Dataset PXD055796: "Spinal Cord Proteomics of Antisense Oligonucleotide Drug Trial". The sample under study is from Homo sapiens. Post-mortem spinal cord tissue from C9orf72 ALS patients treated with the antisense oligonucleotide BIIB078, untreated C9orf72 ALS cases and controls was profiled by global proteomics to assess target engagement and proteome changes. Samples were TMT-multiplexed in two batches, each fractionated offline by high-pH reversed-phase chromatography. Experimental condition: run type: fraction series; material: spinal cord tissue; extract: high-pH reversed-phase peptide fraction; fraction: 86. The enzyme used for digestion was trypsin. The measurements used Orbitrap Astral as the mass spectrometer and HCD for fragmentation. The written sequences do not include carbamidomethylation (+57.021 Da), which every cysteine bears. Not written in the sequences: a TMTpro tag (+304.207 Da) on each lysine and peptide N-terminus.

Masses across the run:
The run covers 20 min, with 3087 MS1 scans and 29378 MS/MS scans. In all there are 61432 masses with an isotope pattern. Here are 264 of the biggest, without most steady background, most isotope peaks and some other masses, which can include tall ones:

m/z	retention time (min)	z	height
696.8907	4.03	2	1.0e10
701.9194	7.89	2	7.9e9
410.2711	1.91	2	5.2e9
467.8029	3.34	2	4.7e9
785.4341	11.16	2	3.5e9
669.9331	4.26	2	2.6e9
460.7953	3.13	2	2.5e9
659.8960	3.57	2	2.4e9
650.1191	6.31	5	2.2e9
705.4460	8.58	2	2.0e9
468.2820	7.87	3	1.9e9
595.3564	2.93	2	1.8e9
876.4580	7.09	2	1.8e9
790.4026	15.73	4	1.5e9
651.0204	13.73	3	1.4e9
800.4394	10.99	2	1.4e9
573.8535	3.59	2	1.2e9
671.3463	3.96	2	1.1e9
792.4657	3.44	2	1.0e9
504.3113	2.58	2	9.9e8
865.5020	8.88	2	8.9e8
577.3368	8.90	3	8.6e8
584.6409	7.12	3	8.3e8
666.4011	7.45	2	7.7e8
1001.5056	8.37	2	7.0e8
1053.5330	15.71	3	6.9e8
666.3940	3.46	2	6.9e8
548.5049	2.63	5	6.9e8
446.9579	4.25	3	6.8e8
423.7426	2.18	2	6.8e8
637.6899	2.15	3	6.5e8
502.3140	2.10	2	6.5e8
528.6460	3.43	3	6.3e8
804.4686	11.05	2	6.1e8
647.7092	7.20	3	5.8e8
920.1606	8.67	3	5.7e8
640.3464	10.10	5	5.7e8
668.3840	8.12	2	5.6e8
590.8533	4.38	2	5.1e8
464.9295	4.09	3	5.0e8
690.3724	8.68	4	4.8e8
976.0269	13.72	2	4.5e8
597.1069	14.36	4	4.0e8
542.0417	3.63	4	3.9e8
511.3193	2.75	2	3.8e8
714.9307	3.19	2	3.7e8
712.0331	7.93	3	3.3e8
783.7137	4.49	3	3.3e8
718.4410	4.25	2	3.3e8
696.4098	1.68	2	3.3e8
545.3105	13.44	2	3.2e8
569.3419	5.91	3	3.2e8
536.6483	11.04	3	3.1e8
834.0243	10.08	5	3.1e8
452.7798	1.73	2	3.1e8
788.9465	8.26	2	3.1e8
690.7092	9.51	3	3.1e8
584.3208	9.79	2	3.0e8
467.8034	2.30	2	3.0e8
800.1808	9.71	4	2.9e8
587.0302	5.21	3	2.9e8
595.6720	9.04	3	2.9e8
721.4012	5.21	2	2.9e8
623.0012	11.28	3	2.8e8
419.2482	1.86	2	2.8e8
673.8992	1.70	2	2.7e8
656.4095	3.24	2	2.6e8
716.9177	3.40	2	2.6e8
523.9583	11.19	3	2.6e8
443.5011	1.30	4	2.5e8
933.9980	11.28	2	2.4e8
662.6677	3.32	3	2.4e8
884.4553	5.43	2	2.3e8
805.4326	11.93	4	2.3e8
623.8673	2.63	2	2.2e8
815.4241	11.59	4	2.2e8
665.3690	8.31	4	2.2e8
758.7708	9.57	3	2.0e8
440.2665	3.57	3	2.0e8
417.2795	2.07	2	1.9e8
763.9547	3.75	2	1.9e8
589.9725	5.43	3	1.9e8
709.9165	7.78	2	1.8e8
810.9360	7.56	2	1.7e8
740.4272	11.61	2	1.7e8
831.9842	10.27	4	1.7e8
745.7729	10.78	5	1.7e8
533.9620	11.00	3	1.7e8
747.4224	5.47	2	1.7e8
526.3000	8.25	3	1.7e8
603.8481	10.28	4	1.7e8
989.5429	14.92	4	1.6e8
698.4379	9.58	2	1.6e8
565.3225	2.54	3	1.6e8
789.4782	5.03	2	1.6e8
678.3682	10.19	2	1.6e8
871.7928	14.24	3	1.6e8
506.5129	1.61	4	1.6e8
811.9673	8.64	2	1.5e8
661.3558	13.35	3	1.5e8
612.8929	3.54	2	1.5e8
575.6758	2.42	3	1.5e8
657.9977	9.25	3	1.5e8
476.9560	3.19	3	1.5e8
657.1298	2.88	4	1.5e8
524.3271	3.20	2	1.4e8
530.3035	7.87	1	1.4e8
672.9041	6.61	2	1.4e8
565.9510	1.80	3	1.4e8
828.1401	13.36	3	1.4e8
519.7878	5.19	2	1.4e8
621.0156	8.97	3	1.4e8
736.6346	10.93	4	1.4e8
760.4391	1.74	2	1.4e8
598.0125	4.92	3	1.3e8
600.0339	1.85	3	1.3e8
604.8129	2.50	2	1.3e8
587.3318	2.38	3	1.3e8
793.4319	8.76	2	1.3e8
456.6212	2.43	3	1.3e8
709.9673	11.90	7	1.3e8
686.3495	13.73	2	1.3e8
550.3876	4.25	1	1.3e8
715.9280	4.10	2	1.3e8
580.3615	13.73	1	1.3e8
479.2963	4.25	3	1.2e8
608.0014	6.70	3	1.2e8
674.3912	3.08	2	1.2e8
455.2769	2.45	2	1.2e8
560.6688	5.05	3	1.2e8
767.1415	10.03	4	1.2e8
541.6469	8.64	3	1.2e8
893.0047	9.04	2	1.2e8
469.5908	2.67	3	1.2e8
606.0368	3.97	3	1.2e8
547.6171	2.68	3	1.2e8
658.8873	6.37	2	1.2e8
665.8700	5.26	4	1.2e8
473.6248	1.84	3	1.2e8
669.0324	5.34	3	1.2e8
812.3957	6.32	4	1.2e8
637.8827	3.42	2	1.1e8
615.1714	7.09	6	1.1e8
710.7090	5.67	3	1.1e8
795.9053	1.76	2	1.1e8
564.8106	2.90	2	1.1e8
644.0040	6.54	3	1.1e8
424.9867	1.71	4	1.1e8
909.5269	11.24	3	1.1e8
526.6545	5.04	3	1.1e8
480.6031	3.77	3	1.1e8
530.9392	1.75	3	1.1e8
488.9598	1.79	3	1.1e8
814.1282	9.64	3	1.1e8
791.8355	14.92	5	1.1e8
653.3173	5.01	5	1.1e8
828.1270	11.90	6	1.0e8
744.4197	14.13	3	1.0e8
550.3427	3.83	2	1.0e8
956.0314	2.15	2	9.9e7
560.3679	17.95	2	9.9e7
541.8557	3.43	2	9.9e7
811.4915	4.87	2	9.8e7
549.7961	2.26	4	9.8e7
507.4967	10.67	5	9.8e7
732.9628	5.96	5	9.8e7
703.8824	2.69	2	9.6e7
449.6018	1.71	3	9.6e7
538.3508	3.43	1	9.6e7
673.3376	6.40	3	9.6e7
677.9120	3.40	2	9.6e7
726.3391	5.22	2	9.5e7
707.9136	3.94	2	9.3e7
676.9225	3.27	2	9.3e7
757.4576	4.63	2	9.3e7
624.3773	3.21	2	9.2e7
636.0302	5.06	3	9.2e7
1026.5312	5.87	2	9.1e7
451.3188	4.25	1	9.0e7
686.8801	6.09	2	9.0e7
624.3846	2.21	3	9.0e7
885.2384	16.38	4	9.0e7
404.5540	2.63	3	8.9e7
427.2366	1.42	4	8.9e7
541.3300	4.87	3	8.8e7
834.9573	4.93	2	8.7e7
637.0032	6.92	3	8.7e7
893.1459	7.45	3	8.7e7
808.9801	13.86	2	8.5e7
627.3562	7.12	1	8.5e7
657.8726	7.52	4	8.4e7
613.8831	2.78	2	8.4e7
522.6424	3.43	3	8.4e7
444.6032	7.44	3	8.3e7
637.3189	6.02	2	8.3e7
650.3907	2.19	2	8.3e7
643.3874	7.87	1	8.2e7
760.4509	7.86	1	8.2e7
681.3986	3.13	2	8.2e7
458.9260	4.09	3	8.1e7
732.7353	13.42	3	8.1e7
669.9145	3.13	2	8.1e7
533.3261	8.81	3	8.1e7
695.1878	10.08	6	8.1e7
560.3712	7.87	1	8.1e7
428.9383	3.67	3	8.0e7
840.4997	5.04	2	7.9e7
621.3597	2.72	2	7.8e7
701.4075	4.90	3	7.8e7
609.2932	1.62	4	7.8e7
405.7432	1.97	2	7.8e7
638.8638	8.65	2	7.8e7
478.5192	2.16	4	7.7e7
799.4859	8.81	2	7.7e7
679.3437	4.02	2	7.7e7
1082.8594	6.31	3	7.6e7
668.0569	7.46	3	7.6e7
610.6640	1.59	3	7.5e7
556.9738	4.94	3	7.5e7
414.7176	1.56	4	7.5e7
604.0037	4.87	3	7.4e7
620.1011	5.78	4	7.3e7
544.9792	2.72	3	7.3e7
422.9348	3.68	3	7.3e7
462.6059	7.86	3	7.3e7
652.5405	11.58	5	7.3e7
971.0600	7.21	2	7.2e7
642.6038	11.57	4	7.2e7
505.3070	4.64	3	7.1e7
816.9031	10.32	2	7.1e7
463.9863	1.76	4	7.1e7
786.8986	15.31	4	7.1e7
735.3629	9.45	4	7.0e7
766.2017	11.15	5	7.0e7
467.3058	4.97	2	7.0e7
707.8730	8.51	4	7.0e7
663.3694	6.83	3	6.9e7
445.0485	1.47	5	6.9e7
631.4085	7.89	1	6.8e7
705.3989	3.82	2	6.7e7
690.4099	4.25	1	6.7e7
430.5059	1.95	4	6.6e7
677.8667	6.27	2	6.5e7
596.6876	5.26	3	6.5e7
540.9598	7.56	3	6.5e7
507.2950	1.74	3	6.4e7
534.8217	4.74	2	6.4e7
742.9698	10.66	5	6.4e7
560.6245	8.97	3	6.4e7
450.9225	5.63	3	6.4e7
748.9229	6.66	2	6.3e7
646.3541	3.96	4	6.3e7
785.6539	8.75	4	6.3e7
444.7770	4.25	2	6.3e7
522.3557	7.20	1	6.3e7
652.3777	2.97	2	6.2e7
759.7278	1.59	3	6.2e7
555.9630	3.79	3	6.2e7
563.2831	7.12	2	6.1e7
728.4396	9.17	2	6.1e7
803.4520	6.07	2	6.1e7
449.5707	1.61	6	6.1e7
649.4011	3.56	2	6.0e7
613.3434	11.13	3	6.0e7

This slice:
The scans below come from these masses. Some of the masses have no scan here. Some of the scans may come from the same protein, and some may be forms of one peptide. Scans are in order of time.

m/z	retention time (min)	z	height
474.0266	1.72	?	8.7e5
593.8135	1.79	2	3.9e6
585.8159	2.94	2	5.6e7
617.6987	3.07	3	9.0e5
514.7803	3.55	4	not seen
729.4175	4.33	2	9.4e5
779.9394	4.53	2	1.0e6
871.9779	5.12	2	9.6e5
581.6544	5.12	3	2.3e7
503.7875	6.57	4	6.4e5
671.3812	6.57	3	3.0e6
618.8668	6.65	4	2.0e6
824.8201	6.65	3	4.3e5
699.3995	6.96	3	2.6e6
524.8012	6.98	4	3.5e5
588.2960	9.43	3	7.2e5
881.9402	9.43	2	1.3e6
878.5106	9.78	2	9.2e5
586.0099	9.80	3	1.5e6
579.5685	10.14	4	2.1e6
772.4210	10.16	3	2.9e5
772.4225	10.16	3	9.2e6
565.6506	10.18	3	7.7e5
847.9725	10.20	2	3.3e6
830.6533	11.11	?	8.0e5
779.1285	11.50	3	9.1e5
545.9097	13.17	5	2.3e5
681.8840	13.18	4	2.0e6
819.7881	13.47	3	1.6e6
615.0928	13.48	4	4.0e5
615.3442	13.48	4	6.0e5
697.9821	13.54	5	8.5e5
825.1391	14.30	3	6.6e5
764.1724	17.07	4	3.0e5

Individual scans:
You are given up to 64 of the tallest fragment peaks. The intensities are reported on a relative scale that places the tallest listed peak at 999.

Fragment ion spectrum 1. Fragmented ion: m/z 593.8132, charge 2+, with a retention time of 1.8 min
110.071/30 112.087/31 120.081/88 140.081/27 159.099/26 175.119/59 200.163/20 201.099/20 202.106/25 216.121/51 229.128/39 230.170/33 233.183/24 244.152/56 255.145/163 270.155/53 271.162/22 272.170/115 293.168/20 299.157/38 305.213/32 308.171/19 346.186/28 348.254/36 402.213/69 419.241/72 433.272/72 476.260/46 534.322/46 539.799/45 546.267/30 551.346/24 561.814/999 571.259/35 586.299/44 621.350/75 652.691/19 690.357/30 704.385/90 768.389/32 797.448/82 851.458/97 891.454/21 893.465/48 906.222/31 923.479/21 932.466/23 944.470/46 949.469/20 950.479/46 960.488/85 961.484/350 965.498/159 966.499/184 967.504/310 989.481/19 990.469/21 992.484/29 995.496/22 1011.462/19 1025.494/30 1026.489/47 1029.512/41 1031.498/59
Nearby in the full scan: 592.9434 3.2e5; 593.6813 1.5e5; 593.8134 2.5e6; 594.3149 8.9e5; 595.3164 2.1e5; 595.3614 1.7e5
Peptide candidates: {"QTSM[+15.9949]FPR": "99%"}
Protein: Aspartate--tRNA ligase, cytoplasmic (DARS1, P14868)
Peak labels: 561.814 p-CH4SO 2+; 255.145 y(2)-NH3; 272.170 y(2); 851.458 b(5)-CH4SO; 704.385 b(4)-CH4SO; 120.081 Imm-F; 621.350 b(3); 433.272 b(1); 419.241 y(3); 402.213 y(3)-NH3; 175.119 y(1); 534.322 b(2); 305.213 intact tag; 768.389 b(4); 112.087 Imm-R-NH3; 690.357 y(6)-CH4SO; 995.496 b(6)-NH3

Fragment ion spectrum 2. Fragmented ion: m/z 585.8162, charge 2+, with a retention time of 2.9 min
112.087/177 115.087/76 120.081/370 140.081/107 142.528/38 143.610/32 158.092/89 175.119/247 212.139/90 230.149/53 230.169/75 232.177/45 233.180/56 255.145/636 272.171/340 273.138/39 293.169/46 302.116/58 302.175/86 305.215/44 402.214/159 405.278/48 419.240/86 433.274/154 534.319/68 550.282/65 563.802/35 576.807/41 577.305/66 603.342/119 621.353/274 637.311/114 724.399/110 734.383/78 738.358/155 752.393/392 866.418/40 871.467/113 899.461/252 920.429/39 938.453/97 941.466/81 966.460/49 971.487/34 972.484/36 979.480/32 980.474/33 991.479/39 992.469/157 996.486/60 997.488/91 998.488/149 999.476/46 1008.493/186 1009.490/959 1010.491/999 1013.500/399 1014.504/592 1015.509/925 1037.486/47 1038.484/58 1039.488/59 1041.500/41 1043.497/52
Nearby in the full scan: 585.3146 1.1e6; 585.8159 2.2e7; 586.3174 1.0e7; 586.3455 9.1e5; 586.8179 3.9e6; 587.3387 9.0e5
Compared with scan 1, this peptide measures about 15.99 Da lighter. The peaks in common include scan 1's b(1), b(2), b(3), y(1), y(2) and y(3). Moved by the same mass: that scan's b(4) to 752.393.
Peptide candidates: {"QTSMFPR": "99%"}
Protein: Aspartate--tRNA ligase, cytoplasmic (DARS1, P14868)
Peak labels: 255.145 y(2)-NH3; 752.393 b(4); 120.081 Imm-F; 272.171 y(2); 621.353 b(3); 899.461 b(5); 175.119 y(1); 112.087 Imm-R-NH3; 402.214 y(3)-NH3; 738.358 y(6); 433.274 b(1); 603.342 b(3)-H2O; 637.311 y(5); 871.467 a(5); 724.399 a(4); 158.092 y(1)-NH3; 419.240 y(3); 734.383 b(4)-H2O; 534.319 b(2); 577.305 p-NH3 2+; 550.282 y(4); 405.278 a(1); 305.215 intact tag; 576.807 p-H2O 2+; 980.474 b(6)-NH3 M+1; 979.480 b(6)-NH3

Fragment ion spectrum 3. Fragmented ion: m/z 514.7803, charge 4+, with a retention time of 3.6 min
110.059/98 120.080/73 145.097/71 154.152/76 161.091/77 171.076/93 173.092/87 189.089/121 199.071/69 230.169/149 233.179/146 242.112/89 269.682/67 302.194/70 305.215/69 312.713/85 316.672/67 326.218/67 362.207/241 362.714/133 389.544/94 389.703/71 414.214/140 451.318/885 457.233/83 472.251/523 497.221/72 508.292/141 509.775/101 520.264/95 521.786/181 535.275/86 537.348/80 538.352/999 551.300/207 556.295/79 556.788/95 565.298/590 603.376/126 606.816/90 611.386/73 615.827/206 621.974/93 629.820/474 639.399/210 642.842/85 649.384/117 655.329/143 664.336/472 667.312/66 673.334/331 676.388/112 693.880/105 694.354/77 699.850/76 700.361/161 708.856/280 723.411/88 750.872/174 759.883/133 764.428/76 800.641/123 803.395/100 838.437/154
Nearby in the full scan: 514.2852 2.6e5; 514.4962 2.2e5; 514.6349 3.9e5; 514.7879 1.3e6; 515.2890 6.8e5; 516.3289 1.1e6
Peptide candidates: {"RFDGYVSESATSK picked at isotope +1": "99%"}
Protein: Long-chain fatty acid transport protein 1 (SLC27A1, Q6PCB7)
Peak labels: 538.352 y(2); 451.318 y(1); 565.298 b(7) 2+; 472.251 b(5) 2+; 629.820 b(8) 2+; 664.336 b(9)-H2O 2+; 673.334 b(9) 2+; 708.856 b(10) 2+; 362.207 b(3) 2+; 639.399 y(3); 521.786 b(6) 2+; 750.872 b(11)-NH3 2+; 556.788 b(7)-NH3 2+; 723.411 b(3); 173.092 AT internal; 556.295 b(7)-H2O 2+; 699.850 b(10)-H2O 2+; 120.080 Imm-F; 145.097 AT-CO internal; 305.215 intact tag; 269.682 y(2) 2+

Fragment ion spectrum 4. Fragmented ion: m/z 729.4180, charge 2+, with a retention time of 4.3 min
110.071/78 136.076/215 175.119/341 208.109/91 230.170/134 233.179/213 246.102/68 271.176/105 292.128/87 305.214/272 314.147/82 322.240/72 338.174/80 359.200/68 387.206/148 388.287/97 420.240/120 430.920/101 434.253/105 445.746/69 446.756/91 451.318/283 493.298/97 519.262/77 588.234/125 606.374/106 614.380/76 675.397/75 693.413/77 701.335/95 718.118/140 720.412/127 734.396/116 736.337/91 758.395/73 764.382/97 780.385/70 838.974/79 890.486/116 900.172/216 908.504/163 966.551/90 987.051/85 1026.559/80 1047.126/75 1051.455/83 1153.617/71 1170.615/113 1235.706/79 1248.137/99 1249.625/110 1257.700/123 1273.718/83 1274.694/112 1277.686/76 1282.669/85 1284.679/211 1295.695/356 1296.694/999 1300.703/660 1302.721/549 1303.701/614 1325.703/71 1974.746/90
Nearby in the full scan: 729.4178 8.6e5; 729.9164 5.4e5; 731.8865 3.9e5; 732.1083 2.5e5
Peptide candidates: {"TSISSQYVIR": "99%"}
Protein: tRNA-uridine aminocarboxypropyltransferase 2 (DTWD2, Q8NBA8)
Peak labels: 175.119 y(1); 305.214 intact tag; 136.076 Imm-Y; 908.504 b(6); 720.412 p-H2O 2+; 890.486 b(6)-H2O; 1170.615 b(8); 606.374 b(3); 271.176 y(2)-NH3; 493.298 b(2); 693.413 b(4); 675.397 b(4)-H2O; 1153.617 b(8)-NH3

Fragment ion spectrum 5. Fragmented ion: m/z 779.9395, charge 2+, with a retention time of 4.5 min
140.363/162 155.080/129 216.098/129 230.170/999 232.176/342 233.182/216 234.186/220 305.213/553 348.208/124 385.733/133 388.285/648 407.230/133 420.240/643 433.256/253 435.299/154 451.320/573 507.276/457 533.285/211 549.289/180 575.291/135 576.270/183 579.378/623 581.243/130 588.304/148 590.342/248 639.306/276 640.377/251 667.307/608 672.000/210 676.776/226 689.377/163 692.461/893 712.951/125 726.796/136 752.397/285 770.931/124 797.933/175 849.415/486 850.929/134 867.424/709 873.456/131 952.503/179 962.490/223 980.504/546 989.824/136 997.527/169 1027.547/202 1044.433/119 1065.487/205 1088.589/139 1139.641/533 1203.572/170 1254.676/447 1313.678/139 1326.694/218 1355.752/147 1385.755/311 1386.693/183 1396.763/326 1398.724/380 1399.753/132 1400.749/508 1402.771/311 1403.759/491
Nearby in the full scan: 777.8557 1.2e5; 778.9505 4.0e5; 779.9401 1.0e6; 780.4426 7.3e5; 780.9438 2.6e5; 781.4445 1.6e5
Peptide candidates: {"DSCISLQK": "99%"}
Protein: Calcium-binding and coiled-coil domain-containing protein 2 (CALCOCO2, Q13137)
Peak labels: 692.461 y(3); 867.424 b(5); 420.240 b(1); 579.378 y(2); 667.307 b(3); 451.320 y(1); 305.213 intact tag; 980.504 b(6); 1139.641 y(7); 849.415 b(5)-H2O; 507.276 b(2); 639.306 a(3); 962.490 b(6)-H2O; 770.931 p-H2O 2+

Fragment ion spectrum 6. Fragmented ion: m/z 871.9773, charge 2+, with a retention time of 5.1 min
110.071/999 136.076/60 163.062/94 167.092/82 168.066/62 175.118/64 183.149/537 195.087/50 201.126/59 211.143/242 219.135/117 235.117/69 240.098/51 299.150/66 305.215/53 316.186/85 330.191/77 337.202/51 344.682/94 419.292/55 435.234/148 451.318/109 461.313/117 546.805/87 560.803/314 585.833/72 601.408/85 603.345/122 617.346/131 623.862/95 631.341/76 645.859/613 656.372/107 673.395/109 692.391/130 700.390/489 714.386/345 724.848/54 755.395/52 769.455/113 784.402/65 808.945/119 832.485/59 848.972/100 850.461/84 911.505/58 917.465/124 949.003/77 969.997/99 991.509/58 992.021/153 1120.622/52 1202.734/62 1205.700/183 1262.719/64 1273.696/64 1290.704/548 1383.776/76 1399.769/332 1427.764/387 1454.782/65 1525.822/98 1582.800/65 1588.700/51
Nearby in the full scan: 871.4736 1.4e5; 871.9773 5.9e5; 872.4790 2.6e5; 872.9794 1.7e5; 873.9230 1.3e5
Peptide candidates: {"RPDLYGNLGHPLS": "99%"}
Protein: Deaminated glutathione amidase (NIT1, Q86X76)
Peak labels: 110.071 Imm-H; 645.859 b(9) 2+; 1290.704 b(9); 183.149 PL-CO internal; 1427.764 b(10); 714.386 b(10) 2+; 1399.769 a(10); 560.803 b(7) 2+; 211.143 PL internal; 435.234 y(4)-H2O; 617.346 b(8) 2+; 461.313 b(1); 219.135 y(2); 769.455 b(4)-NH3; 673.395 b(3); 656.372 b(3)-NH3; 316.186 y(3); 167.092 GH-CO internal; 235.117 HP internal; 1273.696 b(9)-NH3; 1262.719 a(9); 136.076 Imm-Y; 201.126 y(2)-H2O; 305.215 intact tag; 1120.622 b(7); 195.087 GH internal

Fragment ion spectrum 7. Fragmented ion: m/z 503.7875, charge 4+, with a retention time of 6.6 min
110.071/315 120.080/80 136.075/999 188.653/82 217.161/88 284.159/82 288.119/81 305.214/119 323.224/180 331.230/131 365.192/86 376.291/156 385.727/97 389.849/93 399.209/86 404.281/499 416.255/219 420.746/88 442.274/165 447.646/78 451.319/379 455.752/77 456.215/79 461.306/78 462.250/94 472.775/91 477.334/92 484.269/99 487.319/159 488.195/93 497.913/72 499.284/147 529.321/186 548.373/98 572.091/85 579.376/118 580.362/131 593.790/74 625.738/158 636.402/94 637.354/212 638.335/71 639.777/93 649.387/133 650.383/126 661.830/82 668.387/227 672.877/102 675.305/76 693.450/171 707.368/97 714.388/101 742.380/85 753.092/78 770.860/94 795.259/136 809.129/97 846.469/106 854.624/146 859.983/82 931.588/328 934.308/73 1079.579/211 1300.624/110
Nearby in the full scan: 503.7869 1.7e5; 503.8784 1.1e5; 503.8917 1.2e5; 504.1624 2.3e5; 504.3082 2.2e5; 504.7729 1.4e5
Peptide candidates: {"VTYADTLNHLEK": "99%"}
Protein: NBAS subunit of NRZ tethering complex (NBAS, A2RRP1)
Peak labels: 136.075 Imm-Y; 404.281 b(1); 451.319 y(1); 110.071 Imm-H; 668.387 b(3); 637.354 y(8) 2+; 529.321 y(6) 2+; 693.450 y(3); 487.319 b(2)-H2O; 376.291 a(1); 499.284 p-H2O 4+; 580.362 y(2); 650.383 b(3)-H2O; 305.214 intact tag; 672.877 y(9) 2+; 477.334 a(2); 472.775 y(5) 2+; 365.192 LNH internal; 288.119 ADT internal

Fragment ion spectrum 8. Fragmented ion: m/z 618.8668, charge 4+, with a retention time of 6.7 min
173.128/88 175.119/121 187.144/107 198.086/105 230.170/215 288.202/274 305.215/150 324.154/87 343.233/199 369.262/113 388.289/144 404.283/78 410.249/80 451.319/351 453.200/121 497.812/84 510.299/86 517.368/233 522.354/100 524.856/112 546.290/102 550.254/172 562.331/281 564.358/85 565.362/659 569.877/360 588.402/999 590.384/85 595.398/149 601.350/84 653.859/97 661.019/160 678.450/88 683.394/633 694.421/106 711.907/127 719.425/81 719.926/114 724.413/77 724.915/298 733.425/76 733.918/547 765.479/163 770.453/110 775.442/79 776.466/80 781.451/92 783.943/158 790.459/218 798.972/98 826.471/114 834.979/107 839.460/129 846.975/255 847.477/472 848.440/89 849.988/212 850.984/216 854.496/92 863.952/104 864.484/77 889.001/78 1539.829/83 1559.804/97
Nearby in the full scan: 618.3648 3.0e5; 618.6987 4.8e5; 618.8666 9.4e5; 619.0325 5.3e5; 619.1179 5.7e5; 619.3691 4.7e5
Peptide candidates: {"KQEELETLQSINK": "99%"}
Protein: Calcium-binding and coiled-coil domain-containing protein 2 (CALCOCO2, Q13137)
Peak labels: 565.362 y(2); 683.394 b(6) 2+; 733.918 b(7) 2+; 451.319 y(1); 724.915 b(7)-H2O 2+; 562.331 b(4) 2+; 790.459 b(8) 2+; 765.479 y(4); 305.215 intact tag; 369.262 b(1) 2+; 854.496 b(9) 2+; 781.451 b(8)-H2O 2+; 678.450 y(3); 497.812 b(3) 2+; 889.001 b(10)-H2O 2+

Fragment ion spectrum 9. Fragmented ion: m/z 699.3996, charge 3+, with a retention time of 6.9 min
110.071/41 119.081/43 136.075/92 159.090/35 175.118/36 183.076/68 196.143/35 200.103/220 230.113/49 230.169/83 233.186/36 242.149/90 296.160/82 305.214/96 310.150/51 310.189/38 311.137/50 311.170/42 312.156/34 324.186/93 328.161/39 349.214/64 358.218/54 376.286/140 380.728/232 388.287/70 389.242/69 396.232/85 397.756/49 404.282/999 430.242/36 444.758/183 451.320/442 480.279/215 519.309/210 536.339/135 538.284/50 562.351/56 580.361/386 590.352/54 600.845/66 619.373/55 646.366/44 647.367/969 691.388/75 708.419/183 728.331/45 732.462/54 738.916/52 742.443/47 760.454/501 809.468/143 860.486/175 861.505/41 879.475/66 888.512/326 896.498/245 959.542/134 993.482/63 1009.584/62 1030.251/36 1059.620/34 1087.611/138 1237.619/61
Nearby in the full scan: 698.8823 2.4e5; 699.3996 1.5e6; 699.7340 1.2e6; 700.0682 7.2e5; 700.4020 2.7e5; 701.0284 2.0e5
Peptide candidates: {"VDQLQAQLSTQEK": "99%"}
Protein: Calcium-binding and coiled-coil domain-containing protein 2 (CALCOCO2, Q13137)
Peak labels: 404.282 b(1); 647.367 b(3); 760.454 b(4); 451.320 y(1); 580.361 y(2); 888.512 b(5); 896.498 y(5); 200.103 QA internal; 519.309 b(2); 708.419 y(3); 809.468 y(4); 376.286 a(1); 1087.611 b(7); 959.542 b(6); 305.214 intact tag; 242.149 QL internal; 396.232 y(4)-H2O 2+; 691.388 y(3)-NH3; 879.475 y(5)-NH3; 1009.584 y(6); 562.351 y(2)-H2O; 619.373 a(3); 230.113 TQ internal; 742.443 b(4)-H2O; 328.161 QAQ internal

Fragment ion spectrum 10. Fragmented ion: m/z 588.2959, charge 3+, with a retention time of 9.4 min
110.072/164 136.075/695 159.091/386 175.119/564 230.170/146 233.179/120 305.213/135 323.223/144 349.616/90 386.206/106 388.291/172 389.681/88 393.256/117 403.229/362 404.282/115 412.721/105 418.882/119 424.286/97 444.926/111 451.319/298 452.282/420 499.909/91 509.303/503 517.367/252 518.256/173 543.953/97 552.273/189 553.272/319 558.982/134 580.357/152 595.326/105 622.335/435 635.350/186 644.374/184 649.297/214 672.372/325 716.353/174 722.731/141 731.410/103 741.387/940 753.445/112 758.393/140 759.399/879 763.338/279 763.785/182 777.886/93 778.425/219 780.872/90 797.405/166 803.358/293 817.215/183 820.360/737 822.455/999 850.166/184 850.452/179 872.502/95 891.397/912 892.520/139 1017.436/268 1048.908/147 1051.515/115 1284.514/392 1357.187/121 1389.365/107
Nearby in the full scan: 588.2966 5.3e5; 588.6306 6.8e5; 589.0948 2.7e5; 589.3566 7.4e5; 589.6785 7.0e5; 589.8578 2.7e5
Peptide candidates: {"FGYSIAGNMDLDR": "99%"}
Protein: Integrin alpha-6 (ITGA6, P23229)
Peak labels: 741.387 b(4)-H2O; 891.397 y(8); 759.399 b(4); 820.360 y(7); 136.075 Imm-Y; 175.119 y(1); 509.303 b(2); 452.282 b(1); 403.229 y(3); 672.372 b(3); 763.338 y(6); 649.297 y(5); 644.374 a(3); 518.256 y(4); 305.213 intact tag; 386.206 y(3)-NH3; 424.286 a(1)

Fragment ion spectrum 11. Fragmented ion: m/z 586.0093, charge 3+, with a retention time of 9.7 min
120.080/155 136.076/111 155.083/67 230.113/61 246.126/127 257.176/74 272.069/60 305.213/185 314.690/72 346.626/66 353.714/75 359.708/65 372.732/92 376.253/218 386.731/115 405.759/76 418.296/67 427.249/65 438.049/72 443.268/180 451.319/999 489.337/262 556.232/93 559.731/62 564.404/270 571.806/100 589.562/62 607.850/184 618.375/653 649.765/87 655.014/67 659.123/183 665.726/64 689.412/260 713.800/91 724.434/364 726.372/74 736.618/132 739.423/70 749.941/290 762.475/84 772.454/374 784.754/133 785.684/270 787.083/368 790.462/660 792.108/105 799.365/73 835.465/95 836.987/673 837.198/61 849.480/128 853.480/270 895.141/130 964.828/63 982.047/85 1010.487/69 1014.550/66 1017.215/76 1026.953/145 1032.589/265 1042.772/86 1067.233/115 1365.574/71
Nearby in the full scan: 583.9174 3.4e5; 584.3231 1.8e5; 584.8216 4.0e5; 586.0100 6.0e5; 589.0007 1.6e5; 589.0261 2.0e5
Peptide candidates: {"ALEATIECIK": "99%"}
Protein: Talin-2 (TLN2, Q9Y4G6)
Peak labels: 451.319 y(1); 790.462 b(5); 618.375 b(3); 772.454 b(5)-H2O; 724.434 y(3); 564.404 y(2); 853.480 y(4); 1032.589 b(7); 489.337 b(2); 689.412 b(4); 376.253 b(1); 305.213 intact tag; 835.465 y(4)-H2O; 427.249 y(4) 2+

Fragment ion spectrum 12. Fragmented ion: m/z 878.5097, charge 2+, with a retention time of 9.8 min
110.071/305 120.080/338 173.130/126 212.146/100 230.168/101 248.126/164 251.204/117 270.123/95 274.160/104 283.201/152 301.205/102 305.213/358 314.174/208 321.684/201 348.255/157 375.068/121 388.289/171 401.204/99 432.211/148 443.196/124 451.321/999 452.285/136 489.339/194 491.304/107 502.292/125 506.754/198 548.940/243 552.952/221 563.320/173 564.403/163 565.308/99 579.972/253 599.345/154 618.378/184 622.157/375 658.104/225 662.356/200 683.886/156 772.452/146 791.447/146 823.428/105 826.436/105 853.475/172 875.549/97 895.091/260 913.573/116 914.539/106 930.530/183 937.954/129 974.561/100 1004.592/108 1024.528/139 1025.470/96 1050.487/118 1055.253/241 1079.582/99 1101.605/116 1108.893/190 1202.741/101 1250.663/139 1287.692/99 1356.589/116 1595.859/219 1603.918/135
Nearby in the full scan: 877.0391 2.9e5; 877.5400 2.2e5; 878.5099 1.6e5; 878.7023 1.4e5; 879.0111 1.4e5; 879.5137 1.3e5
The same neutral mass as scan 11, in a different charge state and at about the same time. Recurring here: that scan's b(2), b(3), y(1), y(2) and y(4).
Peptide candidates: {"ALEATIECIK": "98%"}
Protein: Talin-2 (TLN2, Q9Y4G6)
Peak labels: 451.321 y(1); 305.213 intact tag; 489.339 b(2); 618.378 b(3); 853.475 y(4); 564.403 y(2); 348.255 a(1); 772.452 b(5)-H2O; 1250.663 y(8)-NH3; 1287.692 b(9)-H2O

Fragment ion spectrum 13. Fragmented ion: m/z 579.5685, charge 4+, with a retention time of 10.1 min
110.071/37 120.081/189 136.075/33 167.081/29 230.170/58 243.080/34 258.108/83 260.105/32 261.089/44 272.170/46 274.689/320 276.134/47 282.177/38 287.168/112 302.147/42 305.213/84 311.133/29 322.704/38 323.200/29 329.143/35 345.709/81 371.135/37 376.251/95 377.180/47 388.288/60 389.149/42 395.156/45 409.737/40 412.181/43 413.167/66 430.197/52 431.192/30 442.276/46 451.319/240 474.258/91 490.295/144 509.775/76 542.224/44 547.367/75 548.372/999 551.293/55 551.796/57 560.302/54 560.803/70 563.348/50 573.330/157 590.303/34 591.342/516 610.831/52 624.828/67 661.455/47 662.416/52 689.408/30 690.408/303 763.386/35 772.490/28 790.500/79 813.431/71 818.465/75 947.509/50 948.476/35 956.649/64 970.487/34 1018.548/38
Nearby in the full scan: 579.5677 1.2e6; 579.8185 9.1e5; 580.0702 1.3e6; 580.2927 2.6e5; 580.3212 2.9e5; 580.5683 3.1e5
Peptide candidates: {"ANTVQEATFQMELPK": "99%"}
Protein: Inter-alpha-trypsin inhibitor heavy chain H4 (ITIH4, Q14624)
Peak labels: 548.372 y(2); 591.342 b(3); 274.689 y(2) 2+; 690.408 b(4); 451.319 y(1); 120.081 Imm-F; 573.330 b(3)-H2O; 490.295 b(2); 376.251 b(1); 305.213 intact tag; 258.108 QE internal; 790.500 y(4); 818.465 b(5); 813.431 y(11) 2+; 662.416 a(4); 563.348 a(3); 947.509 b(6); 377.180 TFQ internal; 661.455 y(3); 276.134 FQ internal; 261.089 ME internal; 389.149 QME internal; 1018.548 b(7); 371.135 QME-H2O internal; 329.143 QEA internal; 243.080 ME-H2O internal; 260.105 QM internal; 311.133 QEA-H2O internal; 772.490 y(4)-H2O

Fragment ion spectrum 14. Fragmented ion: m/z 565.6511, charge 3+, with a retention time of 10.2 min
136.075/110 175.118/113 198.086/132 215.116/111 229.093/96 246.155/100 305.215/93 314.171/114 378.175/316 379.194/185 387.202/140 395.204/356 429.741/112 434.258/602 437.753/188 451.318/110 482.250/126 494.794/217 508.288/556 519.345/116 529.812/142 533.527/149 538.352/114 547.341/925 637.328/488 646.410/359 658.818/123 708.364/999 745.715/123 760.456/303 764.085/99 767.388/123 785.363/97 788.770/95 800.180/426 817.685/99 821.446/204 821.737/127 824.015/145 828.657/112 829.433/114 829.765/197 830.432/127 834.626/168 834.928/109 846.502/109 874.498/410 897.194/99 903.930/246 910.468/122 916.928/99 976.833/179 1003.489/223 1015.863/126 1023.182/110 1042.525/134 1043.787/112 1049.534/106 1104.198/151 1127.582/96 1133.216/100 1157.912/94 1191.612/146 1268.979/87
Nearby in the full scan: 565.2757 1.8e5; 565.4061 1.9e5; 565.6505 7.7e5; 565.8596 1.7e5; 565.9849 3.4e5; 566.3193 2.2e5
Peptide candidates: {"ELVNNLAEIYGR": "99%"}
Protein: EH domain-containing protein 3 (EHD3, Q9NZN3)
Peak labels: 708.364 y(6); 547.341 b(2); 434.258 b(1); 508.288 y(4); 637.328 y(5); 874.498 b(5); 646.410 b(3); 395.204 y(3); 378.175 y(3)-NH3; 760.456 b(4); 821.446 y(7); 519.345 a(2); 314.171 LAE internal; 175.118 y(1); 215.116 y(2)-NH3; 136.075 Imm-Y; 846.502 a(5); 1049.534 y(9); 229.093 NN internal; 305.215 intact tag

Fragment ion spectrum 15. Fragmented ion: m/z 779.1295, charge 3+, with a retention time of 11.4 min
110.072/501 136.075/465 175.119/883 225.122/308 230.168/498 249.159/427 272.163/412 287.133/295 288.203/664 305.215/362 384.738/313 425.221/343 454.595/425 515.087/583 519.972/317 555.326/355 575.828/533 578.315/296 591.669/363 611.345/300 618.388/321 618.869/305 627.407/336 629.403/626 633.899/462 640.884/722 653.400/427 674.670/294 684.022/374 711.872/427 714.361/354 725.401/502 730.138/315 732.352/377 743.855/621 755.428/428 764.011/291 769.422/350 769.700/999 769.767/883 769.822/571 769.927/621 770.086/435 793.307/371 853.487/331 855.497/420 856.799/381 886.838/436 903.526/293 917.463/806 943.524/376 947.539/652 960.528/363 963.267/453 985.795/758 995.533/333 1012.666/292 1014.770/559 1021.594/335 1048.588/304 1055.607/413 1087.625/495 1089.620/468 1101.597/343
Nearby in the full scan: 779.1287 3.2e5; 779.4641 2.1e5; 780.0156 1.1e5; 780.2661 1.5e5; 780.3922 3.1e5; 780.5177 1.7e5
Peptide candidates: {"TKLEEALSPEVLELR": "90%"}
Protein: BolA-like protein 1 (BOLA1, Q9Y3E2)
Peak labels: 175.119 y(1); 640.884 b(6) 2+; 288.203 y(2); 629.403 y(5); 855.497 y(7); 1055.607 y(9); 305.215 intact tag; 903.526 b(11) 2+

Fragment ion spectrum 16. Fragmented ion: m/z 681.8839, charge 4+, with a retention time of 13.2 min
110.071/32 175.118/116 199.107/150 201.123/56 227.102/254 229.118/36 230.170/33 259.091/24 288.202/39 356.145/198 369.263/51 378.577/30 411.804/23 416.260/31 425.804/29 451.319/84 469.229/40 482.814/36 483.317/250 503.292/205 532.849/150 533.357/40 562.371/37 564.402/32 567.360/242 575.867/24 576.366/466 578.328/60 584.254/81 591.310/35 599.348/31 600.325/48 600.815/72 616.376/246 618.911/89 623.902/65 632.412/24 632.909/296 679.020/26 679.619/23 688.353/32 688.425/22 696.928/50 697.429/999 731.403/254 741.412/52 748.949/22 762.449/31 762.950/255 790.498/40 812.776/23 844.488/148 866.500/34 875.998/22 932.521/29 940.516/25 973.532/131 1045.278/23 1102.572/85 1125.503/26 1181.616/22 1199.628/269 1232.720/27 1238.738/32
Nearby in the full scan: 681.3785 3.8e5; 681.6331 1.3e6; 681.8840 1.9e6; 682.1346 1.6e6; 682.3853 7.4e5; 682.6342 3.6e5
Peptide candidates: {"KLDVSIEMPEELDISQLR picked at isotope +1": "99%"}
Protein: Ubiquitin carboxyl-terminal hydrolase 5 (USP5, P45974)
Peak labels: 697.429 b(7) 2+; 576.366 b(5) 2+; 632.909 b(6) 2+; 1199.628 y(10); 762.950 b(8) 2+; 731.403 y(6); 227.102 PE internal; 483.317 b(3) 2+; 616.376 y(5); 567.360 b(5)-H2O 2+; 503.292 y(4); 356.145 PEE internal; 532.849 b(4) 2+; 199.107 PE-CO internal; 844.488 y(7); 973.532 y(8); 175.118 y(1); 1102.572 y(9); 584.254 PEELD internal; 623.902 b(6)-H2O 2+; 201.123 SI internal; 369.263 b(1) 2+; 469.229 PEEL internal; 288.202 y(2); 229.118 LD internal; 591.310 y(10)-H2O 2+; 416.260 y(3); 599.348 y(5)-NH3; 425.804 b(2) 2+; 940.516 b(11) 2+; 259.091 EE internal; 875.998 b(10) 2+; 1181.616 y(10)-H2O; 688.425 b(7)-H2O 2+

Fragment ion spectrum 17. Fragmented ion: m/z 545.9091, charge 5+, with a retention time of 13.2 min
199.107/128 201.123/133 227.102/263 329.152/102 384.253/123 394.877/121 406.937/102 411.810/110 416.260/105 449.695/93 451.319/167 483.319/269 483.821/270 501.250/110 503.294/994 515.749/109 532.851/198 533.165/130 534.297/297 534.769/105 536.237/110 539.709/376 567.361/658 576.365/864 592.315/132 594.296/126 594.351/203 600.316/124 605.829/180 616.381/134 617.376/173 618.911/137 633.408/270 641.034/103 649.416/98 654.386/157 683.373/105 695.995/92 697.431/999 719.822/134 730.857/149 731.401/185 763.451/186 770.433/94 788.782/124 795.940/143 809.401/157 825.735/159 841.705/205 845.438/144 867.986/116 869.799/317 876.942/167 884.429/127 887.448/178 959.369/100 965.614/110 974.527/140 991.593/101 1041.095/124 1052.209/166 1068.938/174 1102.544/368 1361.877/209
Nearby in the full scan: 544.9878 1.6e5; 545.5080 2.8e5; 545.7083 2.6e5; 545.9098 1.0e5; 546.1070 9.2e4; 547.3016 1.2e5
Peptide candidates: {"KLDVSIEMPEELDISQLR picked at isotope +2": "99%"}
Protein: Ubiquitin carboxyl-terminal hydrolase 5 (USP5, P45974)
Peak labels: 697.431 b(7) 2+; 503.294 y(4); 576.365 b(5) 2+; 567.361 b(5)-H2O 2+; 483.821 b(3) 2+ M+1; 483.319 b(3) 2+; 532.851 b(4) 2+; 731.401 y(6); 616.381 y(5); 600.316 y(10) 2+; 965.614 b(3); 416.260 y(3)

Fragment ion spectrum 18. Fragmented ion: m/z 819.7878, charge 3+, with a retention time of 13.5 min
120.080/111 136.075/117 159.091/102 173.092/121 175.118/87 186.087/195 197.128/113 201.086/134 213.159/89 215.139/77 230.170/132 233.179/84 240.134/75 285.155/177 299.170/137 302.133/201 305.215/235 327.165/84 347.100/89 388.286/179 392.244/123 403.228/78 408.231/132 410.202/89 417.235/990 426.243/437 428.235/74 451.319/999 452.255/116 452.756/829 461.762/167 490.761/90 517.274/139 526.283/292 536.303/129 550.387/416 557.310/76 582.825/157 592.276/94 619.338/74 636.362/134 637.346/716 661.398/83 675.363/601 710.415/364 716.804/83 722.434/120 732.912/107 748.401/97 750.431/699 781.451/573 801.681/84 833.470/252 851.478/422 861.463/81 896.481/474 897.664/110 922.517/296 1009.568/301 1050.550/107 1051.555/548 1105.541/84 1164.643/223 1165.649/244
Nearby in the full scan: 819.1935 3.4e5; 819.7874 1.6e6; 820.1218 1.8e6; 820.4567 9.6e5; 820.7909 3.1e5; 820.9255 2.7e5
Peptide candidates: {"SGSTITAEIQGVIDACVK": "99%"}
Protein: AP-3 complex subunit mu-2 (AP3M2, P53677)
Peak labels: 451.319 y(1); 637.346 b(4); 750.431 b(5); 781.451 y(4); 1051.555 b(8); 896.481 y(5); 851.478 b(6); 550.387 y(2); 710.415 y(3); 1009.568 y(6); 922.517 b(7); 833.470 b(6)-H2O; 1165.649 y(8); 305.215 intact tag; 1164.643 b(9); 302.133 TAE internal; 186.087 QG internal; 285.155 QGV internal; 299.170 IQG internal; 201.086 AE internal; 536.303 b(3); 392.244 b(1); 173.092 TA internal; 722.434 a(5); 197.128 TI-H2O internal; 213.159 VI internal; 347.100 DAC internal; 215.139 TI internal; 619.338 b(4)-H2O

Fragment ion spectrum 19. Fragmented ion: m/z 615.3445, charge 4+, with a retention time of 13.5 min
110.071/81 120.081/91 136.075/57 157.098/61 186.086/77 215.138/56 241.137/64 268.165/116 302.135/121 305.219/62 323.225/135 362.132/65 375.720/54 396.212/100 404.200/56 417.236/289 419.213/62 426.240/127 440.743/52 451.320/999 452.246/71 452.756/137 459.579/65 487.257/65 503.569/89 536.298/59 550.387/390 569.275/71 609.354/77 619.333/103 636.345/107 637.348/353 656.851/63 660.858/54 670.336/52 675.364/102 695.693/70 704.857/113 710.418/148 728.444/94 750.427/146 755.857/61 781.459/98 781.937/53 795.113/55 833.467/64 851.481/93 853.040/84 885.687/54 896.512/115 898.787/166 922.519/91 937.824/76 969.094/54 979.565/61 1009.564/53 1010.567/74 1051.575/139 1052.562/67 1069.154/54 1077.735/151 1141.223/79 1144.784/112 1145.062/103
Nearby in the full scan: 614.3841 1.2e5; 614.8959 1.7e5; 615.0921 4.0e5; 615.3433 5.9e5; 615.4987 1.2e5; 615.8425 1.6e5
Peptide candidates: {"SGSTITAEIQGVIDACVK picked at isotope +1": "99%"}
Protein: AP-3 complex subunit mu-2 (AP3M2, P53677)
Peak labels: 451.320 y(1); 550.387 y(2); 637.348 b(4); 710.418 y(3); 750.427 b(5); 1051.575 b(8); 302.135 TAE internal; 619.333 b(4)-H2O; 781.459 y(4); 851.481 b(6); 922.519 b(7); 609.354 a(4); 1010.567 y(6) M+1; 833.467 b(6)-H2O; 536.298 b(3); 1009.564 y(6)

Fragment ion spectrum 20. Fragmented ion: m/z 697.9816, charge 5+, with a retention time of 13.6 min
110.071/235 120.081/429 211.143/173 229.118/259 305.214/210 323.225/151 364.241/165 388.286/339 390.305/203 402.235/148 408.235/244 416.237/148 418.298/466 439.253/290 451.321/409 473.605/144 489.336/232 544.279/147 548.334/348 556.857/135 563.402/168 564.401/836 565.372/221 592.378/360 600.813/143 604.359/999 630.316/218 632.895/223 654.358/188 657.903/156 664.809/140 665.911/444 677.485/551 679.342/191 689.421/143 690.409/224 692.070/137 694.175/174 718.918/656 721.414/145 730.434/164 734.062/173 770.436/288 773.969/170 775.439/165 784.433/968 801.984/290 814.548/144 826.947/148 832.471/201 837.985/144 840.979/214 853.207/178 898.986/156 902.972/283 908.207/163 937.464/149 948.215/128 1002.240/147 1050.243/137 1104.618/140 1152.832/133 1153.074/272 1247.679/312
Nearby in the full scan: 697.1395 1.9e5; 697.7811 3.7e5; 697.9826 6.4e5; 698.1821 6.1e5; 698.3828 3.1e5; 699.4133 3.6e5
Peptide candidates: {"LADIDKDGMLDDDEFALANHLIK picked at isotope +1": "99%"}
Protein: EH domain-containing protein 3 (EHD3, Q9NZN3)
Peak labels: 604.359 b(3); 784.433 b(9) 2+; 564.401 y(2); 718.918 b(8) 2+; 677.485 y(3); 418.298 b(1); 665.911 y(9) 2+; 120.081 Imm-F; 451.321 y(1); 592.378 y(8) 2+; 548.334 DK internal; 902.972 y(13) 2+; 229.118 DI internal; 110.071 Imm-H; 489.336 b(2); 690.409 b(7) 2+; 632.895 b(6) 2+; 840.979 b(10) 2+; 305.214 intact tag; 390.305 a(1); 832.471 b(5); 694.175 p-H2O 5+; 775.439 b(9)-H2O 2+; 730.434 y(10) 2+; 814.548 y(4); 556.857 y(7) 2+

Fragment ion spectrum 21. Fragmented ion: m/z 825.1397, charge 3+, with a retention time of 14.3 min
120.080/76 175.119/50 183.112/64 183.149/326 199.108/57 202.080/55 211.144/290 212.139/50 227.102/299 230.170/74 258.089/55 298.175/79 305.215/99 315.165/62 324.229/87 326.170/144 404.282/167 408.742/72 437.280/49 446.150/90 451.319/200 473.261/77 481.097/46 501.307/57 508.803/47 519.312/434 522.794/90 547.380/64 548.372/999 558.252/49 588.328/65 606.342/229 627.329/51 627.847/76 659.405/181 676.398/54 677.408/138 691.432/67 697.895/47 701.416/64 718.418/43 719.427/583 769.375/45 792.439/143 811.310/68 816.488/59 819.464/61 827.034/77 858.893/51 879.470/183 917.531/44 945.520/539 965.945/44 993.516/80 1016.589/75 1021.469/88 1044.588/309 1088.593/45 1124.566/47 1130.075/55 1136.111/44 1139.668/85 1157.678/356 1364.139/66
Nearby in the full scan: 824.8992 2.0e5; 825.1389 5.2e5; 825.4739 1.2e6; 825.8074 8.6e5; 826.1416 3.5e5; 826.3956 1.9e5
Peptide candidates: {"VN[+0.9840]SLPEVLPILNSDEPK": "99%"}
Protein: Integrin alpha-6 (ITGA6, P23229)
Peak labels: 548.372 y(2); 719.427 b(4); 945.520 b(6); 519.312 b(2); 1157.678 b(8); 183.149 LP-CO internal; 1044.588 b(7); 227.102 PE internal; 211.144 LP internal; 606.342 b(3); 451.319 y(1); 879.470 y(5); 659.405 y(3)-H2O; 404.282 b(1); 326.170 PEV internal; 792.439 y(4); 677.408 y(3); 305.215 intact tag; 446.150 NSDE internal; 324.229 LPI internal; 1139.668 b(8)-H2O; 993.516 y(6); 298.175 SLP internal; 1016.589 a(7); 691.432 a(4); 588.328 b(3)-H2O; 701.416 b(4)-H2O; 315.165 LNS internal; 819.464 p-NH3 3+; 199.108 PE-CO internal; 202.080 NS internal; 1088.593 y(7)-H2O; 917.531 a(6)

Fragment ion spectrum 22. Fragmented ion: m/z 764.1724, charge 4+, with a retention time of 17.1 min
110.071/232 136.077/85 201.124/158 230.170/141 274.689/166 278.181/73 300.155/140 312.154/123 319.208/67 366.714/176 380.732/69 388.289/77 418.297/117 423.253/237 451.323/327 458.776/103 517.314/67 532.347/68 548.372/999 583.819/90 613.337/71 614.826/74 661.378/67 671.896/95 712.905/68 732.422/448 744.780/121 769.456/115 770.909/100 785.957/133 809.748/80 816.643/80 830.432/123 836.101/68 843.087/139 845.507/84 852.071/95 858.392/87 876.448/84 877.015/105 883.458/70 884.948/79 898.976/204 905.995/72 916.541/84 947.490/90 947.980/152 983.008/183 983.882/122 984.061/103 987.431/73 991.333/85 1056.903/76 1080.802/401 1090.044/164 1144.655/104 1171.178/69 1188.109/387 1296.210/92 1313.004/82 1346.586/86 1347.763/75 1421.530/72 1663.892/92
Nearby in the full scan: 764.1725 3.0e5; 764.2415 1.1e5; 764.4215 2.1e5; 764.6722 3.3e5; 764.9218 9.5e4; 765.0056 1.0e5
Peptide candidates: not identified

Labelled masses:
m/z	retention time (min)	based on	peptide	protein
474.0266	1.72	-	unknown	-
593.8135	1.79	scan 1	QTSM[+15.9949]FPR	DARS1
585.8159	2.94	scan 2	QTSMFPR	DARS1
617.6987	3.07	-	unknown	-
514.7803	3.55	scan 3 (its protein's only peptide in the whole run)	RFDGYVSESATSK picked at isotope +1	SLC27A1 (rests on one peptide)
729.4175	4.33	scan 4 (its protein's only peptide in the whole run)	TSISSQYVIR	DTWD2 (rests on one peptide)
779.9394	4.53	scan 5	DSCISLQK	CALCOCO2
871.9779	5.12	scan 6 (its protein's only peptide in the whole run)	RPDLYGNLGHPLS	NIT1 (rests on one peptide)
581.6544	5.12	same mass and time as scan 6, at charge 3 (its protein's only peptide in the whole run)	RPDLYGNLGHPLS	NIT1 (rests on one peptide)
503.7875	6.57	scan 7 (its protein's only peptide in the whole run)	VTYADTLNHLEK	NBAS (rests on one peptide)
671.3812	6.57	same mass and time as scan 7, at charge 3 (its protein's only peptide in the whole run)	VTYADTLNHLEK	NBAS (rests on one peptide)
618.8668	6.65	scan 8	KQEELETLQSINK	CALCOCO2
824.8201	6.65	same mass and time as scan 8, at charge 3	KQEELETLQSINK	CALCOCO2
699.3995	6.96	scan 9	VDQLQAQLSTQEK	CALCOCO2
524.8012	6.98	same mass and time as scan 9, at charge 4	VDQLQAQLSTQEK	CALCOCO2
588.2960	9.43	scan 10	FGYSIAGNMDLDR	ITGA6
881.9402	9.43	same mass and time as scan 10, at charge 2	FGYSIAGNMDLDR	ITGA6
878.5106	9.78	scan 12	ALEATIECIK	TLN2
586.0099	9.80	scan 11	ALEATIECIK	TLN2
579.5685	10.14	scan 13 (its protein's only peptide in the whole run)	ANTVQEATFQMELPK	ITIH4 (rests on one peptide)
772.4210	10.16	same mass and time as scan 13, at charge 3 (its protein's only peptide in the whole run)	ANTVQEATFQMELPK	ITIH4 (rests on one peptide)
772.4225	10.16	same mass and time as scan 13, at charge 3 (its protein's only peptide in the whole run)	ANTVQEATFQMELPK	ITIH4 (rests on one peptide)
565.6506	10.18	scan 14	ELVNNLAEIYGR	EHD3
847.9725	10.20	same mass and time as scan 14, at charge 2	ELVNNLAEIYGR	EHD3
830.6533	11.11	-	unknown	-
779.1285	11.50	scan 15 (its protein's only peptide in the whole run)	TKLEEALSPEVLELR	BOLA1 (rests on one peptide)
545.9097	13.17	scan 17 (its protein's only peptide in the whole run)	KLDVSIEMPEELDISQLR picked at isotope +2	USP5 (rests on one peptide)
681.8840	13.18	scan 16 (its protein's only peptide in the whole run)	KLDVSIEMPEELDISQLR picked at isotope +1	USP5 (rests on one peptide)
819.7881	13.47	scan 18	SGSTITAEIQGVIDACVK	AP3M2
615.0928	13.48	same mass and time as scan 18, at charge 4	SGSTITAEIQGVIDACVK	AP3M2
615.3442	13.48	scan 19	SGSTITAEIQGVIDACVK picked at isotope +1	AP3M2
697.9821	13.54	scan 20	LADIDKDGMLDDDEFALANHLIK picked at isotope +1	EHD3
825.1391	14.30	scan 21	VN[+0.9840]SLPEVLPILNSDEPK	ITGA6
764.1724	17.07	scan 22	unknown	-

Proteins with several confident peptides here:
- Scans 5, 8 and 9: 3 peptides of Calcium-binding and coiled-coil domain-containing protein 2 (CALCOCO2, Q13137). These scans cover residues 161-168, 180-192 and 230-242 of its 446 residues.
- Scans 10 and 21: 2 peptides of Integrin alpha-6 (ITGA6, P23229). These scans cover residues 471-483 and 636-652 of its 1130 residues.
- Scans 14 and 20: 2 peptides of EH domain-containing protein 3 (EHD3, Q9NZN3). These scans cover residues 330-341 and 487-509 of its 535 residues.